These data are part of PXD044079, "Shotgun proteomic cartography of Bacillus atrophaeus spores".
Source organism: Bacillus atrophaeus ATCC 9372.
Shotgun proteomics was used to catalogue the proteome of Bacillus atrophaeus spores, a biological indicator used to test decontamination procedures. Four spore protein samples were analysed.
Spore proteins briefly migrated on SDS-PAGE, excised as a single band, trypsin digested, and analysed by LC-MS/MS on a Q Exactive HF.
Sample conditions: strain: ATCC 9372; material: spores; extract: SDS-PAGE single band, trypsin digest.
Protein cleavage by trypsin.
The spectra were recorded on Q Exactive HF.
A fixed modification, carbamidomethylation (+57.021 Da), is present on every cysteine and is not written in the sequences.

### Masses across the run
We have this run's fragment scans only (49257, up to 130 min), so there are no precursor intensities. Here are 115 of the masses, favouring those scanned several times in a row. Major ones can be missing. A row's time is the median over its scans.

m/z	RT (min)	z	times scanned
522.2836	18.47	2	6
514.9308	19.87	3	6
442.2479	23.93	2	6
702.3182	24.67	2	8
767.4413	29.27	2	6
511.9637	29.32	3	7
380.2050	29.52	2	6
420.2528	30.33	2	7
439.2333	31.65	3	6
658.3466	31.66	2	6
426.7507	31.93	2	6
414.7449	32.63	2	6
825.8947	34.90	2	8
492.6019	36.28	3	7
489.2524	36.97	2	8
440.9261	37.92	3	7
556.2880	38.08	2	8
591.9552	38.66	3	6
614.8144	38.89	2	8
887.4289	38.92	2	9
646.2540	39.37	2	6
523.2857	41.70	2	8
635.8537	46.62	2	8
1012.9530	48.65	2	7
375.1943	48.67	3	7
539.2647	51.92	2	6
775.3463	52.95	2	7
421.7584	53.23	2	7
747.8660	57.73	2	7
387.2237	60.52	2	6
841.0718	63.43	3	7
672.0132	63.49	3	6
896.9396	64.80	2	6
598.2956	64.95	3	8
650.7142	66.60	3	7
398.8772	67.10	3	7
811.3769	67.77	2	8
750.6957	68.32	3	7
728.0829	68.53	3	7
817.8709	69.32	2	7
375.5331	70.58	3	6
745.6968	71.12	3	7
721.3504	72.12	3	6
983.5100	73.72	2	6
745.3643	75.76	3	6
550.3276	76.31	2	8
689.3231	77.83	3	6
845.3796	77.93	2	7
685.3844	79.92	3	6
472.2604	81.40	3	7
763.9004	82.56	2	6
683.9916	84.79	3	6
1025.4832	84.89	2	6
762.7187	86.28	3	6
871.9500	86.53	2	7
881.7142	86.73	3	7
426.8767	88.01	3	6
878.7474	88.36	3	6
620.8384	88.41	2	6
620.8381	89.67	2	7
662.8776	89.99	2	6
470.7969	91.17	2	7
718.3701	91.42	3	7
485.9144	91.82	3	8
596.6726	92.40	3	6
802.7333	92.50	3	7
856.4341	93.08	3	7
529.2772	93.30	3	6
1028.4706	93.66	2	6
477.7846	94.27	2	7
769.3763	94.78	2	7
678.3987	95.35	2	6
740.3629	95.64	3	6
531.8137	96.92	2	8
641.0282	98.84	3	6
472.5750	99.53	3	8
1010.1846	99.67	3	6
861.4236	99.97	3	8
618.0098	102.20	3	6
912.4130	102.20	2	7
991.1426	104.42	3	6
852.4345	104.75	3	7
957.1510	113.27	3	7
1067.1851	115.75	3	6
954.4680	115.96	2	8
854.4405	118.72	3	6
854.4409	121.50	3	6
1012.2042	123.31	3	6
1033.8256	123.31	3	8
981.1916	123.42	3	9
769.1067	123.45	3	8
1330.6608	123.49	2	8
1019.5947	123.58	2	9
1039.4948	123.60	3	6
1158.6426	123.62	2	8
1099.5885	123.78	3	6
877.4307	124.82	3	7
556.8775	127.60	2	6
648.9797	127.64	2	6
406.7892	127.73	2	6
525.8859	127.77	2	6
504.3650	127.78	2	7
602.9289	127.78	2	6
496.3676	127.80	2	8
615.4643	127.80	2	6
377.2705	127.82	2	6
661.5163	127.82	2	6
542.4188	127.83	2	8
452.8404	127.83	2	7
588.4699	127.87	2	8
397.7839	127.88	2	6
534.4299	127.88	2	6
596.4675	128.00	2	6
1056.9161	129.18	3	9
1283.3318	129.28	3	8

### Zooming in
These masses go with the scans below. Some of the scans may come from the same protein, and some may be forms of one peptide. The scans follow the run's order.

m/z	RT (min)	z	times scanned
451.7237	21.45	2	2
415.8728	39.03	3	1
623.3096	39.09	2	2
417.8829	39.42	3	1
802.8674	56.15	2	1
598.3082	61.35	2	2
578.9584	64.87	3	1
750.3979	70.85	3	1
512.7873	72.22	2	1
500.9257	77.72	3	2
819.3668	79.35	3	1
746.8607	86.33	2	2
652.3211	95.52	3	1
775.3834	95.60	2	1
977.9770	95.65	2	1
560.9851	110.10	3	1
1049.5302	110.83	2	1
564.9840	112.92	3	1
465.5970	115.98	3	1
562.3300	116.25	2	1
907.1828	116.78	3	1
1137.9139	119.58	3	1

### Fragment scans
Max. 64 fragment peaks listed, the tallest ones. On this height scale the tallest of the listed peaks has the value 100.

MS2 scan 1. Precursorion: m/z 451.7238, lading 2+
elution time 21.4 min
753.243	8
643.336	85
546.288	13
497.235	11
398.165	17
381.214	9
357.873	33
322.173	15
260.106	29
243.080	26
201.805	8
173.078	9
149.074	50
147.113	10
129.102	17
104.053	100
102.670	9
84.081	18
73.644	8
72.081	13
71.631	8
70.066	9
Best hit: MQPGDQVK
How sure: 0.90
From: Pseudouridine synthase (BATR1942_05525, A0ABM5LW04)
Identified fragments: immonium M at 104.05, y6 at 643.34, b2 at 260.11, b2-NH3 at 243.08, immonium K-NH3 at 84.08, internal QPGD at 398.17, y1-H2O at 129.10, y6 2+ at 322.17, y5 at 546.29, immonium V at 72.08, internal PGDQV at 497.24, y1 at 147.11, immonium P at 70.07

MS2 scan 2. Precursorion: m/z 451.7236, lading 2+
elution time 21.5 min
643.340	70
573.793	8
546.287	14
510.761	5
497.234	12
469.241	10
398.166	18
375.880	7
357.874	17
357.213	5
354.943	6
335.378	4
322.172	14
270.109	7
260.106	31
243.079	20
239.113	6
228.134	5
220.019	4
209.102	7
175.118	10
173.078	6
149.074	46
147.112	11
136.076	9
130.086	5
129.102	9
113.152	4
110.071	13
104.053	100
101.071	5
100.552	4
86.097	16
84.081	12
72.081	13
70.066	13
Same precursor as scan 1 and at about the same time. The peaks in common include scan 1's b2, y1, y5, y6 and y6 2+.
Best hit: MQPGDQVK
How sure: 0.90
From: Pseudouridine synthase (BATR1942_05525, A0ABM5LW04)
Identified fragments: immonium M at 104.05, y6 at 643.34, b2 at 260.11, b2-NH3 at 243.08, internal QPGD at 398.17, y5 at 546.29, y6 2+ at 322.17, immonium V at 72.08, immonium P at 70.07, internal PGDQV at 497.23, immonium K-NH3 at 84.08, y1 at 147.11, y1-H2O at 129.10, internal PGD at 270.11, y1-NH3 at 130.09, y3-NH3 at 357.21, internal QV at 228.13, immonium Q at 101.07

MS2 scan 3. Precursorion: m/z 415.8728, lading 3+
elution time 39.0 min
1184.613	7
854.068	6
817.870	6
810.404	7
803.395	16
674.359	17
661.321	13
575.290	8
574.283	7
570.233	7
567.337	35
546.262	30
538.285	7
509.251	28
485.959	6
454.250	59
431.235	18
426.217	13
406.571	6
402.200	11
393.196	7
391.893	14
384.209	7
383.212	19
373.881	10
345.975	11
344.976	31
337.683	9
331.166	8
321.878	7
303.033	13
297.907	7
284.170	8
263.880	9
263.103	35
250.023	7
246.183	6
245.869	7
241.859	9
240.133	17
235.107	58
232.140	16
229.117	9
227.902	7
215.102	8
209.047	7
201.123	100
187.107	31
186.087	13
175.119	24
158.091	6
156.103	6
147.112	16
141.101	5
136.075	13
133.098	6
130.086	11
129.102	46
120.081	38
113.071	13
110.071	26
Best hit: DLDVEKDAQGR
How sure: 0.99
From: NADH dehydrogenase (BATR1942_13920, A0ABM5M0G5)
Identified fragments: a2 at 201.12, y5 at 546.26, y9 2+ at 509.25, y1 at 175.12, y4 at 431.24, y6 at 674.36, y7 at 803.40, y2 at 232.14, y7 2+ at 402.20, b2 at 229.12, y6 2+ at 337.68, y7-H2O 2+ at 393.20, y1-NH3 at 158.09

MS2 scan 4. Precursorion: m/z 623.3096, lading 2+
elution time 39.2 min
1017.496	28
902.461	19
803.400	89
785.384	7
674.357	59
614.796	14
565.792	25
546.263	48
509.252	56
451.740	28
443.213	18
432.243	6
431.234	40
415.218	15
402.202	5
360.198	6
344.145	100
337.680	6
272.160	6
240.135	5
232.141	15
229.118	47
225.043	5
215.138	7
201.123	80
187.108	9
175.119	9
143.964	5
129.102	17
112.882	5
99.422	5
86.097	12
Same neutral mass as scan 3, at another charge and at about the same time. Recurring here: scan 3's y2, y4, y5, y6, y6 2+, y7, y7 2+ and y9 2+.
Best hit: DLDVEKDAQGR
How sure: 0.99
From: NADH dehydrogenase (BATR1942_13920, A0ABM5M0G5)
Identified fragments: b3 at 344.15, y7 at 803.40, a2 at 201.12, y6 at 674.36, y9 2+ at 509.25, y5 at 546.26, b2 at 229.12, y4 at 431.23, y9 at 1017.50, y8 2+ at 451.74, y10 2+ at 565.79, y8 at 902.46, b4 at 443.21, a4 at 415.22, y2 at 232.14, prec-NH3 2+ at 614.80, immonium L/I at 86.10, y1 at 175.12, y7-H2O at 785.38, y6 2+ at 337.68, y3 at 360.20, y7 2+ at 402.20

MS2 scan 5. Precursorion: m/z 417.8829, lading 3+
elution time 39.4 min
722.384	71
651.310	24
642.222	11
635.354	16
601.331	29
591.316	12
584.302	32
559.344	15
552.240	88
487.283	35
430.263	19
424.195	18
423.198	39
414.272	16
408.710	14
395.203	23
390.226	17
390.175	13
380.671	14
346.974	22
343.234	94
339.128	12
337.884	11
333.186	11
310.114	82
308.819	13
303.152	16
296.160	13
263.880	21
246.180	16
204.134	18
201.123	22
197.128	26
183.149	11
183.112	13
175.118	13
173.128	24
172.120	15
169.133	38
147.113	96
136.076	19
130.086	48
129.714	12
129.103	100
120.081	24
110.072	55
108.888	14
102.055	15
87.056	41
Best hit: DGHIEVNGSPVK
How sure: 0.99
From: Pseudouridine synthase (BATR1942_05525, A0ABM5LW04)
Identified fragments: y1-H2O at 129.10, y1 at 147.11, y3 at 343.23, b5 at 552.24, b3 at 310.11, immonium H at 110.07, y1-NH3 at 130.09, immonium N at 87.06, b4 at 423.20, internal PV-CO at 169.13, y5 at 487.28, y6-NH3 at 584.30, y6 at 601.33, internal PV at 197.13, b6 at 651.31, a4 at 395.20, y4 at 430.26, y2 at 246.18, immonium E at 102.06, y3 2+ at 172.12

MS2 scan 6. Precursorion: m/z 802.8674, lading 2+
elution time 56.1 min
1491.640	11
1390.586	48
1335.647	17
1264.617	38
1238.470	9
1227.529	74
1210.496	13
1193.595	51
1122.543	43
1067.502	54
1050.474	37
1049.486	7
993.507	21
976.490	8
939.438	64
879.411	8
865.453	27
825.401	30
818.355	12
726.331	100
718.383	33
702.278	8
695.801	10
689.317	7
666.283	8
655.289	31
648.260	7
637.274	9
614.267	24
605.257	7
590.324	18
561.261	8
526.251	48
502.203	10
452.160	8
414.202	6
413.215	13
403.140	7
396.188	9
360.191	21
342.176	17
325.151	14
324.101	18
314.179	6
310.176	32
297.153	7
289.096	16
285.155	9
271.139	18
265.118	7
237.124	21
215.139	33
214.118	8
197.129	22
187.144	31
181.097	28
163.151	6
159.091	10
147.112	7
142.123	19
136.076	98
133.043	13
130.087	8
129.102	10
Best hit: ITYCQNVAESEYK
How sure: 0.99
From: Glutaminase (glsA, A0ABM5LVY8)
Identified fragments: y6 at 726.33, immonium Y at 136.08, y10 at 1227.53, y8 at 939.44, y9 at 1067.50, y11 at 1390.59, y4 at 526.25, y9-NH3 at 1050.47, b2 at 215.14, y2 at 310.18, a2 at 187.14, y5 at 655.29, y7 at 825.40, y10 2+ at 614.27, b2-H2O at 197.13, b3-H2O at 360.19, internal TY-CO at 237.12, internal YC at 324.10, internal CQ at 289.10, immonium C(cam) at 133.04, y10-NH3 at 1210.50, y12 at 1491.64, y1-H2O at 129.10, internal CQNV at 502.20, y11 2+ at 695.80, internal NVA at 285.16, y5-H2O at 637.27, b7 at 879.41, internal NV at 214.12, b5 at 666.28, internal YCQ at 452.16, y1-NH3 at 130.09, y10-H2O 2+ at 605.26, y9-H2O at 1049.49, y1 at 147.11, internal CQN at 403.14, internal TY at 265.12
Probably co-isolated: AAQAAAEQFGAGTASVR (2+, m/z 803.40): b3 at 271.14, b4 at 342.18, b5 at 413.22, y6 at 590.32, y8 at 718.38, y9 at 865.45, y10 at 993.51, y12 at 1193.60

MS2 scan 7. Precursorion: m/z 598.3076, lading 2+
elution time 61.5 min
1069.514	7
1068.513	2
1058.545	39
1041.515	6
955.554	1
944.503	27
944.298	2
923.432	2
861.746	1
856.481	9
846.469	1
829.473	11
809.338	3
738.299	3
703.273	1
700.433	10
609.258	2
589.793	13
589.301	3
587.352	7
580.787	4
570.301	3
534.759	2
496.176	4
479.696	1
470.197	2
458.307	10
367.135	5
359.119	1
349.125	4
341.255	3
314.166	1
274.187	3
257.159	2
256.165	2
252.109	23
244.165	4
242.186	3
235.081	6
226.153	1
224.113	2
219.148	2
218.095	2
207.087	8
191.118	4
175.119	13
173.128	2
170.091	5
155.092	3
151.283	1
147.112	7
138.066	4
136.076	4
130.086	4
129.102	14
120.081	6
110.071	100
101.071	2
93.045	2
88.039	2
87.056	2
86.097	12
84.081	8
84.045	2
Best hit: HNDELEALVR
How sure: 0.99
From: Glutaminase (glsA, A0ABM5LVY8)
Identified fragments: immonium H at 110.07, y9 at 1058.55, y8 at 944.50, b2 at 252.11, prec-NH3 2+ at 589.79, y1 at 175.12, immonium L/I at 86.10, y7 at 829.47, y6 at 700.43, y4 at 458.31, y5 at 587.35, b2-NH3 at 235.08, y9-NH3 at 1041.52, b3 at 367.14, b4 at 496.18, b3-H2O at 349.13, b7 at 809.34, prec-H2O 2+ at 589.30, y2 at 274.19, b6 at 738.30, b5 at 609.26, immonium E-H2O at 84.05, a2 at 224.11, immonium N at 87.06, immonium D at 88.04, y2-NH3 at 257.16, internal NDE at 359.12

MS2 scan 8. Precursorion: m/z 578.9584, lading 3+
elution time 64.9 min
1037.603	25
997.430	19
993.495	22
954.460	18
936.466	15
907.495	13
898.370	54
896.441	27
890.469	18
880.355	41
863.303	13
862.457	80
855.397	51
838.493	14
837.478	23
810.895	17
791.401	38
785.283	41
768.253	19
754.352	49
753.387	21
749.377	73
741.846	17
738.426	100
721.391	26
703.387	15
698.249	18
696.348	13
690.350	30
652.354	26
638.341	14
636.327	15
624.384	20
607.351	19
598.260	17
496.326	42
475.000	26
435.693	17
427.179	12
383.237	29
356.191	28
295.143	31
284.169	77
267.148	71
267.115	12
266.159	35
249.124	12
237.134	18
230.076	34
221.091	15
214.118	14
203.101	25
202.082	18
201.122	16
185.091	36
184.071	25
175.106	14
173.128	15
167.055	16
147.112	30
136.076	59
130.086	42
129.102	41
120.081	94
Best hit: NDMAHESLVNQLVHK
How sure: 0.99
From: Pseudouridine synthase (BATR1942_05525, A0ABM5LW04)
Identified fragments: y6 at 738.43, y2 at 284.17, y2-NH3 at 267.15, b8 at 898.37, y1-NH3 at 130.09, y4 at 496.33, b7 at 785.28, y1-H2O at 129.10, b8-H2O at 880.36, y2-H2O at 266.16, b2 at 230.08, y1 at 147.11, y3 at 383.24, internal NQL at 356.19, y6-NH3 at 721.39, y11 2+ at 652.35, y9 at 1037.60, y7 at 837.48, y13 2+ at 753.39, y5 at 624.38, y5-NH3 at 607.35, b7-NH3 at 768.25, b9 at 997.43, a2 at 202.08, b6 at 698.25, internal VH at 237.13, y14 2+ at 810.90, internal SL at 201.12, internal SL-CO at 173.13, internal VN at 214.12

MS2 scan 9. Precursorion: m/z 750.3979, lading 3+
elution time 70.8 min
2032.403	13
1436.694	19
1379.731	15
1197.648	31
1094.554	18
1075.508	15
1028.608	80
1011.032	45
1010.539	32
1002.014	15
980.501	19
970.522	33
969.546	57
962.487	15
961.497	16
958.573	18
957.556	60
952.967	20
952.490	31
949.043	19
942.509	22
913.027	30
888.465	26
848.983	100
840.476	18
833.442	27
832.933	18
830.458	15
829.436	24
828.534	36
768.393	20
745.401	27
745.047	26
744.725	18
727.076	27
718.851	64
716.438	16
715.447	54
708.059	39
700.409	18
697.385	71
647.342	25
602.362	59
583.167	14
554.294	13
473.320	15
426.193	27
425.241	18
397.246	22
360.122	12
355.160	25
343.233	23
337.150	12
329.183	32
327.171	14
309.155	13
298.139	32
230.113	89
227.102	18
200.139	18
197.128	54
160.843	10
Best hit: TQVQQWVKDGHIEVNGSPVK
How sure: 0.90
From: Pseudouridine synthase (BATR1942_05525, A0ABM5LW04)
Identified fragments: b2 at 230.11, y18 2+ M+1 at 1011.03, b3 at 329.18, y18 2+ at 1010.54, y17-NH3 2+ at 952.49, y15 2+ M+1 at 833.44, y16-NH3 2+ at 888.47, y8 at 829.44, y3 at 343.23, y9 at 942.51, y7 at 700.41, prec-NH3 3+ at 744.73, y15 2+ at 832.93, y13 at 1379.73, y18-NH3 2+ at 1002.01

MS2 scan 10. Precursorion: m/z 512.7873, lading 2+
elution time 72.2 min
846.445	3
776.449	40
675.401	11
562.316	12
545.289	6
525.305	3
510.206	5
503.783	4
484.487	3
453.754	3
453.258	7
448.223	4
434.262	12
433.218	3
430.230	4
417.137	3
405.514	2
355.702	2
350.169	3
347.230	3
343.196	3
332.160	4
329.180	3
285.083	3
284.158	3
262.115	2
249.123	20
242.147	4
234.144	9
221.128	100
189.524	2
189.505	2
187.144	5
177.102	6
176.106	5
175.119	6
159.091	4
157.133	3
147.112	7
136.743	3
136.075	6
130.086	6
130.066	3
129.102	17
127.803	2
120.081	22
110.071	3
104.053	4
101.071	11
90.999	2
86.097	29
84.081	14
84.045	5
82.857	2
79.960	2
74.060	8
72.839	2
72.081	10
Best hit: TFTLQSISK
How sure: 0.99
From: Glutaminase (glsA, A0ABM5LVY8)
Identified fragments: a2 at 221.13, y7 at 776.45, immonium L/I at 86.10, immonium F at 120.08, b2 at 249.12, y1-H2O at 129.10, immonium K-NH3 at 84.08, y5 at 562.32, y4 at 434.26, y6 at 675.40, immonium Q at 101.07, y2 at 234.14, a1 at 74.06, y1 at 147.11, y8-H2O 2+ at 453.26, y5-NH3 at 545.29, y1-NH3 at 130.09, immonium Q-NH3 at 84.05, internal LQ at 242.15, b3-H2O at 332.16, internal TLQS at 430.23, prec-H2O 2+ at 503.78, internal TLQ at 343.20, internal LQS at 329.18, y8-NH3 2+ at 453.75, b3 at 350.17, y3 at 347.23

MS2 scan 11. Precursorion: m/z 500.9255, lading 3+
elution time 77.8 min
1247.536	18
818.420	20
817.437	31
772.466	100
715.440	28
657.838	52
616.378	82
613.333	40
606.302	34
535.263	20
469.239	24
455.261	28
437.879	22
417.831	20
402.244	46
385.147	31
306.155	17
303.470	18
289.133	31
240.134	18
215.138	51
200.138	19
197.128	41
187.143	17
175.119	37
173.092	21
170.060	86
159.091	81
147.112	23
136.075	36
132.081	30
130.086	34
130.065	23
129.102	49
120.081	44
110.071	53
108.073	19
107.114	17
Best hit: WFEEHGVTIINR
How sure: 0.99
From: NADH dehydrogenase (BATR1942_13920, A0ABM5M0G5)
Identified fragments: y7 at 772.47, y5 at 616.38, immonium W at 159.09, immonium H at 110.07, y11 2+ at 657.84, internal TI at 215.14, y3 at 402.24, immonium F at 120.08, internal TI-H2O at 197.13, y1 at 175.12, y8 2+ at 455.26, y6 at 715.44, a2 at 306.16, internal TI-CO at 187.14

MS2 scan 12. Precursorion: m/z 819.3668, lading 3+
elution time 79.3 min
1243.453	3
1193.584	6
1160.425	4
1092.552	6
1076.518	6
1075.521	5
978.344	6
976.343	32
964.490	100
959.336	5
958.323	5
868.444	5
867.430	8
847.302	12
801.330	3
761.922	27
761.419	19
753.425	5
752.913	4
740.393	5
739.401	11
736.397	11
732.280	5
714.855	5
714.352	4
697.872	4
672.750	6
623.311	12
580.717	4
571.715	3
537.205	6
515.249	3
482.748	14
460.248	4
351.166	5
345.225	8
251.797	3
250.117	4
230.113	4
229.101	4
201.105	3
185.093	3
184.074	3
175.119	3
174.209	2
Best hit: unidentified
Seems to contain ions of: YGHNEMDEPSTTQPMLYDAVR (3+, m/z 818.70): y1 at 175.12, y3 at 345.23, y4 at 460.25, y5 at 623.31, b6 at 732.28, y6 at 736.40, b7 at 847.30, y8 at 964.49, b8 at 976.34, y9 at 1092.55, b10 at 1160.43

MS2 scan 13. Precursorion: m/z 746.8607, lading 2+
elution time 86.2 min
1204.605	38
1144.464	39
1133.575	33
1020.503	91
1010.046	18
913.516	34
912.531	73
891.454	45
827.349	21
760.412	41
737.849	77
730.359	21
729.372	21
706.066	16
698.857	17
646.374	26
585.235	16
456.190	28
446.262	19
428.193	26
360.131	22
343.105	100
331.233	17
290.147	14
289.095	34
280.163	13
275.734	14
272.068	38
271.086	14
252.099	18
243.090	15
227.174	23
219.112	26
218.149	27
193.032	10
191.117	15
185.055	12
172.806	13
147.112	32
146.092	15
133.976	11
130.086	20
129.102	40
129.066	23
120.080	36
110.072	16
Best hit: QCAIEMNSLDLAK
How sure: 0.99
From: Glutaminase (glsA, A0ABM5LVY8)
Identified fragments: b3-NH3 at 343.11, y9 at 1020.50, prec-H2O 2+ at 737.85, y8 at 891.45, y7 at 760.41, y1-H2O at 129.10, b10-H2O at 1144.46, b2-NH3 at 272.07, y11 at 1204.61, b2 at 289.10, y10 at 1133.58, y1 at 147.11, b4-NH3 at 456.19, y2 at 218.15, y6 at 646.37, b3 at 360.13, y1-NH3 at 130.09, y4 at 446.26, y3 at 331.23, b5-NH3 at 585.24, b2-H2O at 271.09

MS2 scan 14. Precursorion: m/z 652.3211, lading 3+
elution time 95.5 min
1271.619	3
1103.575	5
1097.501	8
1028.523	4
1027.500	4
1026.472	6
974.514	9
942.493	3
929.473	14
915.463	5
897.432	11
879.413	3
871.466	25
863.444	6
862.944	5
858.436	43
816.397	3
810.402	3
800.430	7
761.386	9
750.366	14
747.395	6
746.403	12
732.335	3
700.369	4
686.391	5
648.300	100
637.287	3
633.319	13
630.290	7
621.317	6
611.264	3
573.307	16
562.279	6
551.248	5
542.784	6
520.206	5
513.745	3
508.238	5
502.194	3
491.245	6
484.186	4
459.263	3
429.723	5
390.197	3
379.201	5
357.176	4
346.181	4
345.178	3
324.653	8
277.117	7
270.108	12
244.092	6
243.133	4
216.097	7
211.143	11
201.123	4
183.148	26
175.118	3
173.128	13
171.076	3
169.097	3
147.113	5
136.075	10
Best hit: TDKYIEFEAPLPGDMTK
How sure: 0.99
From: Pseudouridine synthase (BATR1942_05525, A0ABM5LW04)
Identified fragments: y6 at 648.30, y8 at 858.44, internal PL-CO at 183.15, b6 at 750.37, y9 at 929.47, internal PGD at 270.11, internal PL at 211.14, b7 at 897.43, immonium Y at 136.08, y7 at 761.39, y6 2+ at 324.65, b9 at 1097.50, internal EF at 277.12, y6-H2O at 630.29, b8 at 1026.47, b5 at 621.32, b4 at 508.24, y8 2+ at 429.72, y5 at 551.25, y3 at 379.20, y1 at 147.11, internal IE at 243.13, internal AP at 169.10, b8 2+ at 513.75, b7-H2O at 879.41, internal PGDMT at 502.19, b3 at 345.18
Probably co-isolated: TNPFRAEVLENINLNGR (3+, m/z 653.01): y1 at 175.12, b2 at 216.10, y3 at 346.18, y4 at 459.26, y5 at 573.31, y6 at 686.39, y7 at 800.43, b7 at 816.40, b8 at 915.46

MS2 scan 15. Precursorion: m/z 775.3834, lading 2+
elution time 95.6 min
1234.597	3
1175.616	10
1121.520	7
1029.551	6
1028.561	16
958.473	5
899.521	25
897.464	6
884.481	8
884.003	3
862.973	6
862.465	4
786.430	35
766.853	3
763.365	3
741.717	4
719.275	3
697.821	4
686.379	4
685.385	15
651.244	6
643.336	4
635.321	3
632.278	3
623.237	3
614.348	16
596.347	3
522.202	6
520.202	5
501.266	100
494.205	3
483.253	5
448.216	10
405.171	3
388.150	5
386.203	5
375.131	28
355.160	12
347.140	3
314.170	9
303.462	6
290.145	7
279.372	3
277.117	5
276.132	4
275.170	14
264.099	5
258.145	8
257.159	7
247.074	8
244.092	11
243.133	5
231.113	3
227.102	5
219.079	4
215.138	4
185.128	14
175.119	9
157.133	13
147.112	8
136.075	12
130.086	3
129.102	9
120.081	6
Best hit: MDQFEITALPEQK
How sure: 0.99
From: Pseudouridine synthase (BATR1942_05525, A0ABM5LW04)
Identified fragments: y4 at 501.27, y7 at 786.43, b3 at 375.13, y8 at 899.52, y9 at 1028.56, y5 at 614.35, y6 at 685.39, internal AL at 185.13, y2 at 275.17, internal AL-CO at 157.13, internal PEQ at 355.16, internal DQ at 244.09, y10 at 1175.62, y1-H2O at 129.10, b2 at 247.07, y2-NH3 at 258.15, y1 at 147.11, y2-H2O at 257.16, b5 at 651.24, immonium F at 120.08, b4 at 522.20, internal EI at 243.13, internal DQFE at 520.20, internal PE at 227.10, y4-H2O at 483.25, internal FE at 277.12, y3-H2O at 386.20, internal IT at 215.14, y11-H2O 2+ at 643.34, a2 at 219.08, internal QF at 276.13, a4 at 494.21, y1-NH3 at 130.09, a3 at 347.14

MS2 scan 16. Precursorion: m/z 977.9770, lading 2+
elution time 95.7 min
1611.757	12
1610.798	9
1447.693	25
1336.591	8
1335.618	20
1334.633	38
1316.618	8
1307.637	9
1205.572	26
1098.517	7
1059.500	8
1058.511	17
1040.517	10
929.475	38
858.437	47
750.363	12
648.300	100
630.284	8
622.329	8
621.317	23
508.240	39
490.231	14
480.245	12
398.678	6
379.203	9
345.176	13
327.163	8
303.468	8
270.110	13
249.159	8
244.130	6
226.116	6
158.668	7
The same neutral mass as scan 14, in a different charge state and at about the same time. Shared peaks include that scan's b3, b4, b5, b6, y3, y6, y8 and y9.
Best hit: TDKYIEFEAPLPGDMTK
How sure: 0.99
From: Pseudouridine synthase (BATR1942_05525, A0ABM5LW04)
Identified fragments: y6 at 648.30, y8 at 858.44, b4 at 508.24, y9 at 929.48, y12 at 1334.63, y11 at 1205.57, y13 at 1447.69, b5 at 621.32, y10 at 1058.51, b4-H2O at 490.23, b3 at 345.18, internal PGD at 270.11, a4 at 480.25, b6 at 750.36, y10-H2O at 1040.52, y3 at 379.20, b11 at 1307.64, y14 at 1610.80, y6-H2O at 630.28, y12-H2O at 1316.62, b3-H2O at 327.16, internal DK at 244.13

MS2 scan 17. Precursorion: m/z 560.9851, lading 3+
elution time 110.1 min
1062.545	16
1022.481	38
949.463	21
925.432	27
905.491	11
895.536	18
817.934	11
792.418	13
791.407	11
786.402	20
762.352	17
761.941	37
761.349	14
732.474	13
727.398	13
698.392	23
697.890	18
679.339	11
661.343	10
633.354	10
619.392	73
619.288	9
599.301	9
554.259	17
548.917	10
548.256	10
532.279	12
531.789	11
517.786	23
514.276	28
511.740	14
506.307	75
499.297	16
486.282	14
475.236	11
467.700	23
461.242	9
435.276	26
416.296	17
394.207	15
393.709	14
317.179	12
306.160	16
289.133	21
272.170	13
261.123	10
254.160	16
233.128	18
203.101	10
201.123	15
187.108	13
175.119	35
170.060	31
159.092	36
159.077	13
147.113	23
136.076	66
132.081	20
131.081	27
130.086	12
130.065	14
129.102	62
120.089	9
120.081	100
Best hit: SAKDRLDYLLAFIR
How sure: 0.99
From: Glutaminase (glsA, A0ABM5LVY8)
Identified fragments: immonium F at 120.08, y4 at 506.31, y5 at 619.39, immonium Y at 136.08, y12 2+ at 761.94, y1 at 175.12, a2 at 131.08, y3 at 435.28, y11 2+ M+1 at 698.39, b8 at 949.46, b7 at 786.40, y7 at 895.54, y11 2+ at 697.89, b9 at 1062.55, b7 2+ at 393.71, y6 at 732.47, b2 at 159.08, b9 2+ at 531.79, b8 2+ at 475.24

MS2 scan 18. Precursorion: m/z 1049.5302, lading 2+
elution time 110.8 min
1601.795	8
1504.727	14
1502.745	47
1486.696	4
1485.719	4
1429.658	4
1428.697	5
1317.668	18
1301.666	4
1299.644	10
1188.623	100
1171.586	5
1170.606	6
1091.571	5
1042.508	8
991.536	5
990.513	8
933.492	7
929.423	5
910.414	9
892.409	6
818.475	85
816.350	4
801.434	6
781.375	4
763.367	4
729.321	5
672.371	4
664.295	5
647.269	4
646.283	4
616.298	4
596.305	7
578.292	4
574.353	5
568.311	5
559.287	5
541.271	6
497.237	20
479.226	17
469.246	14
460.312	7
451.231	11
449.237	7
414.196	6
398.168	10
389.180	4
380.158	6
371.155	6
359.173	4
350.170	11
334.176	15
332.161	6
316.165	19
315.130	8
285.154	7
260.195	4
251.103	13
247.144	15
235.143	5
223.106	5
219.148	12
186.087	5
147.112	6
Best hit: VFSYVGQEPTGDPFNSIIK
How sure: 0.99
From: Glutaminase (glsA, A0ABM5LVY8)
Identified fragments: y11 at 1188.62, y7 at 818.48, y14 at 1502.75, b4 at 497.24, b3-H2O at 316.17, y12 at 1317.67, b4-H2O at 479.23, b2 at 247.14, b3 at 334.18, a4 at 469.25, internal SY at 251.10, a2 at 219.15, internal SYV at 350.17, y12-H2O at 1299.64, internal FSY at 398.17, b8 at 910.41, y9 at 990.51, y15 at 1601.80, internal GQE at 315.13, internal VGQ at 285.15, y4 at 460.31, y8 at 933.49, b5 at 596.31, internal FSY-H2O at 380.16, internal VGQE at 414.20, y1 at 147.11, internal PTGD at 371.16, y11-H2O at 1170.61, b8-H2O at 892.41, internal SYV-H2O at 332.16, a5 at 568.31, internal PFNSI at 559.29, internal SY-CO at 223.11, y5 at 574.35, y11-NH3 at 1171.59, y13-NH3 at 1428.70, y10 at 1091.57, internal GQ at 186.09, internal PFN at 359.17, y14-NH3 at 1485.72, b7 at 781.38, internal PFNSII at 672.37, b7-H2O at 763.37, b5-H2O at 578.29, y2 at 260.20

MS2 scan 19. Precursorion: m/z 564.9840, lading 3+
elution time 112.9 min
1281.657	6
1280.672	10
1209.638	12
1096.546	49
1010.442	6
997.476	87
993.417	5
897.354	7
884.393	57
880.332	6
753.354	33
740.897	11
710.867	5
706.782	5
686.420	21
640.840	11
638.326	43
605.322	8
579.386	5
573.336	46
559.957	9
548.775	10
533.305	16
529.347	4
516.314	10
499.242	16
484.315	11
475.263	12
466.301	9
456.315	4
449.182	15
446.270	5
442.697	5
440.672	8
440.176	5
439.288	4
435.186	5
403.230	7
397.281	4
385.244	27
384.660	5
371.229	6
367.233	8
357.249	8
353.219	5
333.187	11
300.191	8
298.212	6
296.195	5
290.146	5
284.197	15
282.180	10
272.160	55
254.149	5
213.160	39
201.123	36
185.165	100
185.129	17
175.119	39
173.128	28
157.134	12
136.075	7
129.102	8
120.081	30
Best hit: VLSLALVLMDYGKDR
How sure: 0.99
From: Glutaminase (glsA, A0ABM5LVY8)
Identified fragments: a2 at 185.17, y8 at 997.48, y7 at 884.39, internal SLA at 272.16, y9 at 1096.55, y5 at 638.33, y1 at 175.12, b2 at 213.16, internal LS at 201.12, y6 at 753.35, internal LS-CO at 173.13, internal LSLA at 385.24, internal LA at 185.13, y8 2+ at 499.24, internal ALV at 284.20, y10 at 1209.64, internal LA-CO at 157.13, y4 at 475.26, y13 2+ at 740.90, b5 at 484.32, y11 2+ at 640.84, y11 at 1280.67, y9 2+ at 548.78, b3-H2O at 282.18, b5-H2O at 466.30, b3 at 300.19, y10 2+ at 605.32, immonium Y at 136.08, internal LAL at 298.21, y2 at 290.15, y7 2+ at 442.70, internal SLA-H2O at 254.15, b6-H2O at 579.39, internal LALV at 397.28

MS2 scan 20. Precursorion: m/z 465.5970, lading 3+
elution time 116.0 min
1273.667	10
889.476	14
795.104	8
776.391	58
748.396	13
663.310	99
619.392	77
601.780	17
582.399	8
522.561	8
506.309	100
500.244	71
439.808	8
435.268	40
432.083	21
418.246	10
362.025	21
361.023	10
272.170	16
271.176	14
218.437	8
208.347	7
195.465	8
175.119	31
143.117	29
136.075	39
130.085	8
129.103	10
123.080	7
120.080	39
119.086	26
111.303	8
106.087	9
Against scan 17, this peptide measures about 286.16 Da lighter. The peaks in common include that scan's y1, y3, y4 and y5. Moved by the same mass: that scan's b7 to 500.24 (b4 here), b8 to 663.31 (b5 here), b9 to 776.39 (b6 here).
Best hit: DRLDYLLAFIR
How sure: 0.99
From: Glutaminase (glsA, A0ABM5LVY8)
Identified fragments: y4 at 506.31, b5 at 663.31, y5 at 619.39, b4 at 500.24, b6 at 776.39, y3 at 435.27, immonium F at 120.08, immonium Y at 136.08, y1 at 175.12, y2-NH3 at 271.18, b7 at 889.48, a6 at 748.40, y3-NH3 at 418.25

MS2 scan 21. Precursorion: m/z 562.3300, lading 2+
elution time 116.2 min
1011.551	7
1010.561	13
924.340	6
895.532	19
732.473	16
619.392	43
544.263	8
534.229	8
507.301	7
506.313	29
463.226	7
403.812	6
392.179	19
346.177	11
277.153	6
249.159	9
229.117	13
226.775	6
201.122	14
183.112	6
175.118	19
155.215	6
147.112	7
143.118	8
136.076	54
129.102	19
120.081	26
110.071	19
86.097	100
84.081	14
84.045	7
Compared with scan 20, the neutral mass is about 271.12 Da lighter. Recurring here: that scan's y1 and y5. Shifted by that mass: that scan's b4 to 229.12 (b2 here), b5 to 392.18 (b3 here).
Best hit: LDYLLAFIR
How sure: 0.99
From: Glutaminase (glsA, A0ABM5LVY8)
Identified fragments: immonium L/I at 86.10, immonium Y at 136.08, y5 at 619.39, immonium F at 120.08, y1 at 175.12, b3 at 392.18, y7 at 895.53, y6 at 732.47, a2 at 201.12, y8 at 1010.56, b2 at 229.12, internal YL-CO at 249.16, internal YL at 277.15

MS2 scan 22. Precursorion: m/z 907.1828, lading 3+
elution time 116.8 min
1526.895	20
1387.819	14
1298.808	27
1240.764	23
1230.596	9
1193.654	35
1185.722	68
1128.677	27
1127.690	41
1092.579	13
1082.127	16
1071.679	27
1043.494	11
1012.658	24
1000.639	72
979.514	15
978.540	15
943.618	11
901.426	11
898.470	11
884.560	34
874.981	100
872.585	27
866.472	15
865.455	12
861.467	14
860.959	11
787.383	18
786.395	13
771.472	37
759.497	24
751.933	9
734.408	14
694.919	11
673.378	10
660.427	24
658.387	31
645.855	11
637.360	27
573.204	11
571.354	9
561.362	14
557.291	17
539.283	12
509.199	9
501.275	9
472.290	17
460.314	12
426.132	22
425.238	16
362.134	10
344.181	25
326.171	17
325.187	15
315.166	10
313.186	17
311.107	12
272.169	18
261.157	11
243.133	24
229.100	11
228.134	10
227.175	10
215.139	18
Best hit: LETVNPSKPLNPMINAGALVVTSLIK
How sure: 0.99
From: Glutaminase (glsA, A0ABM5LVY8)
Identified fragments: y10 at 1000.64, y12 at 1185.72, b11 at 1193.65, y13 at 1298.81, y11 at 1071.68, y8 at 872.59, b3 at 344.18, y6 at 660.43, y7 at 759.50, b2 at 243.13, y15 at 1526.90, a2 at 215.14, b3-H2O at 326.17, b5 at 557.29, internal PSK at 313.19, b4-H2O at 425.24, y21 2+ at 1082.13, internal PLN at 325.19, y5 at 561.36, b5-H2O at 539.28, y4 at 460.31, b12 2+ at 645.86, y9 at 943.62, internal PM at 229.10, internal LN at 228.13, internal TVN at 315.17, internal LI at 227.18
Probably co-isolated: M(ox)YDFLDKLISVSLPR (2+, m/z 906.98): y2 at 272.17, b2 at 311.11, b3 at 426.13, y4 at 472.29, y5 at 571.35, b4 at 573.20, y6 at 658.39, y7 at 771.47, y8 at 884.56, y9 at 1012.66, y11 at 1240.76

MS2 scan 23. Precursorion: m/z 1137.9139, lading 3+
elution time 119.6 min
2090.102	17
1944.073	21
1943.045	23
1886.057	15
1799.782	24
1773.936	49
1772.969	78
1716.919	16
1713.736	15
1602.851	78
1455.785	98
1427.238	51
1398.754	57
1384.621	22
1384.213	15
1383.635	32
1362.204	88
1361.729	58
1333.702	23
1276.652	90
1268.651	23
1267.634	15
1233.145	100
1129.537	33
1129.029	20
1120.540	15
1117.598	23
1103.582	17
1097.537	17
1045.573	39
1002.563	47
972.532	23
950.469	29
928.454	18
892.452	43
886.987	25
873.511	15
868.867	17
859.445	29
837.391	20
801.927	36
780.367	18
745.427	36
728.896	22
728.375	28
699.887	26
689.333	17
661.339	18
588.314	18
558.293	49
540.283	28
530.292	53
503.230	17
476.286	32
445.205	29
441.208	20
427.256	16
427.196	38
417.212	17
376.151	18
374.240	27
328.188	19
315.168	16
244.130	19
Best hit: SGVSGGIMGISPYDFGIGIFGPALDEKGNSIAGVK with an M+1 precursor
How sure: 0.99
From: Glutaminase (glsA, A0ABM5LVY8)
Identified fragments: y24 2+ at 1233.15, y15 at 1455.79, y25 2+ at 1276.65, y16 at 1602.85, y18 at 1772.97, y27 2+ at 1361.73, y14 at 1398.75, a7 at 530.29, y28 2+ at 1427.24, b7 at 558.29, y10 at 1002.56, y21 2+ at 1045.57, b6-H2O at 427.20, y16 2+ at 801.93, y8 at 745.43, b10 at 859.45, b6 at 445.21, b7-H2O at 540.28, y4 at 374.24, y14 2+ at 699.89, y18 2+ at 886.99, y11 at 1117.60, y20 at 1943.05, b3 at 244.13, a8 at 661.34, b11-H2O at 928.45, internal PYD at 376.15, a6 at 417.21, b8 at 689.33, y21 at 2090.10, internal EKG at 315.17, y25-H2O 2+ at 1267.63, y19 at 1886.06, y9 at 873.51

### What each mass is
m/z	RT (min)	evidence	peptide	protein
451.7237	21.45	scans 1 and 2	MQPGDQVK	Pseudouridine synthase (A0ABM5LW04)
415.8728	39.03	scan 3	DLDVEKDAQGR	NADH dehydrogenase (A0ABM5M0G5)
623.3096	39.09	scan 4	DLDVEKDAQGR	NADH dehydrogenase (A0ABM5M0G5)
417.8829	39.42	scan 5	DGHIEVNGSPVK	Pseudouridine synthase (A0ABM5LW04)
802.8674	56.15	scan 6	ITYCQNVAESEYK	glsA
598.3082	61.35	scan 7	HNDELEALVR	glsA
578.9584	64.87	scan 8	NDMAHESLVNQLVHK	Pseudouridine synthase (A0ABM5LW04)
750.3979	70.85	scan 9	TQVQQWVKDGHIEVNGSPVK	Pseudouridine synthase (A0ABM5LW04)
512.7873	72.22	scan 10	TFTLQSISK	glsA
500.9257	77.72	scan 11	WFEEHGVTIINR	NADH dehydrogenase (A0ABM5M0G5)
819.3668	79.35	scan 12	unassigned	-
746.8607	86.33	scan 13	QCAIEMNSLDLAK	glsA
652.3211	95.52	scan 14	TDKYIEFEAPLPGDMTK	Pseudouridine synthase (A0ABM5LW04)
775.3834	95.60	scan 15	MDQFEITALPEQK	Pseudouridine synthase (A0ABM5LW04)
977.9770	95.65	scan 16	TDKYIEFEAPLPGDMTK	Pseudouridine synthase (A0ABM5LW04)
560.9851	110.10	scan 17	SAKDRLDYLLAFIR	glsA
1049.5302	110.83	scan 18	VFSYVGQEPTGDPFNSIIK	glsA
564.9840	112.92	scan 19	VLSLALVLMDYGKDR	glsA
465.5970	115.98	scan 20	DRLDYLLAFIR	glsA
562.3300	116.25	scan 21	LDYLLAFIR	glsA
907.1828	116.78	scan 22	LETVNPSKPLNPMINAGALVVTSLIK	glsA
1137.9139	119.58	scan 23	SGVSGGIMGISPYDFGIGIFGPALDEKGNSIAGVK with an M+1 precursor	glsA

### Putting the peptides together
- Scans 1, 2, 5, 8, 9, 14, 15 and 16: 6 peptides of Pseudouridine synthase (BATR1942_05525, A0ABM5LW04). These scans cover residues 1-13, 31-50, 55-62, 150-164 and 278-294 of its 303 residues.
- Scans 3, 4 and 11: 2 peptides of NADH dehydrogenase (BATR1942_13920, A0ABM5M0G5). These scans cover residues 193-204 and 241-251 of its 355 residues.
- Scans 6, 7, 10, 13, 17, 18, 19, 20, 21, 22 and 23: 11 peptides of Glutaminase (glsA, A0ABM5LVY8). These scans cover residues 5-14, 60-128, 131-144, 152-164, 196-208 and 261-295 of its 309 residues.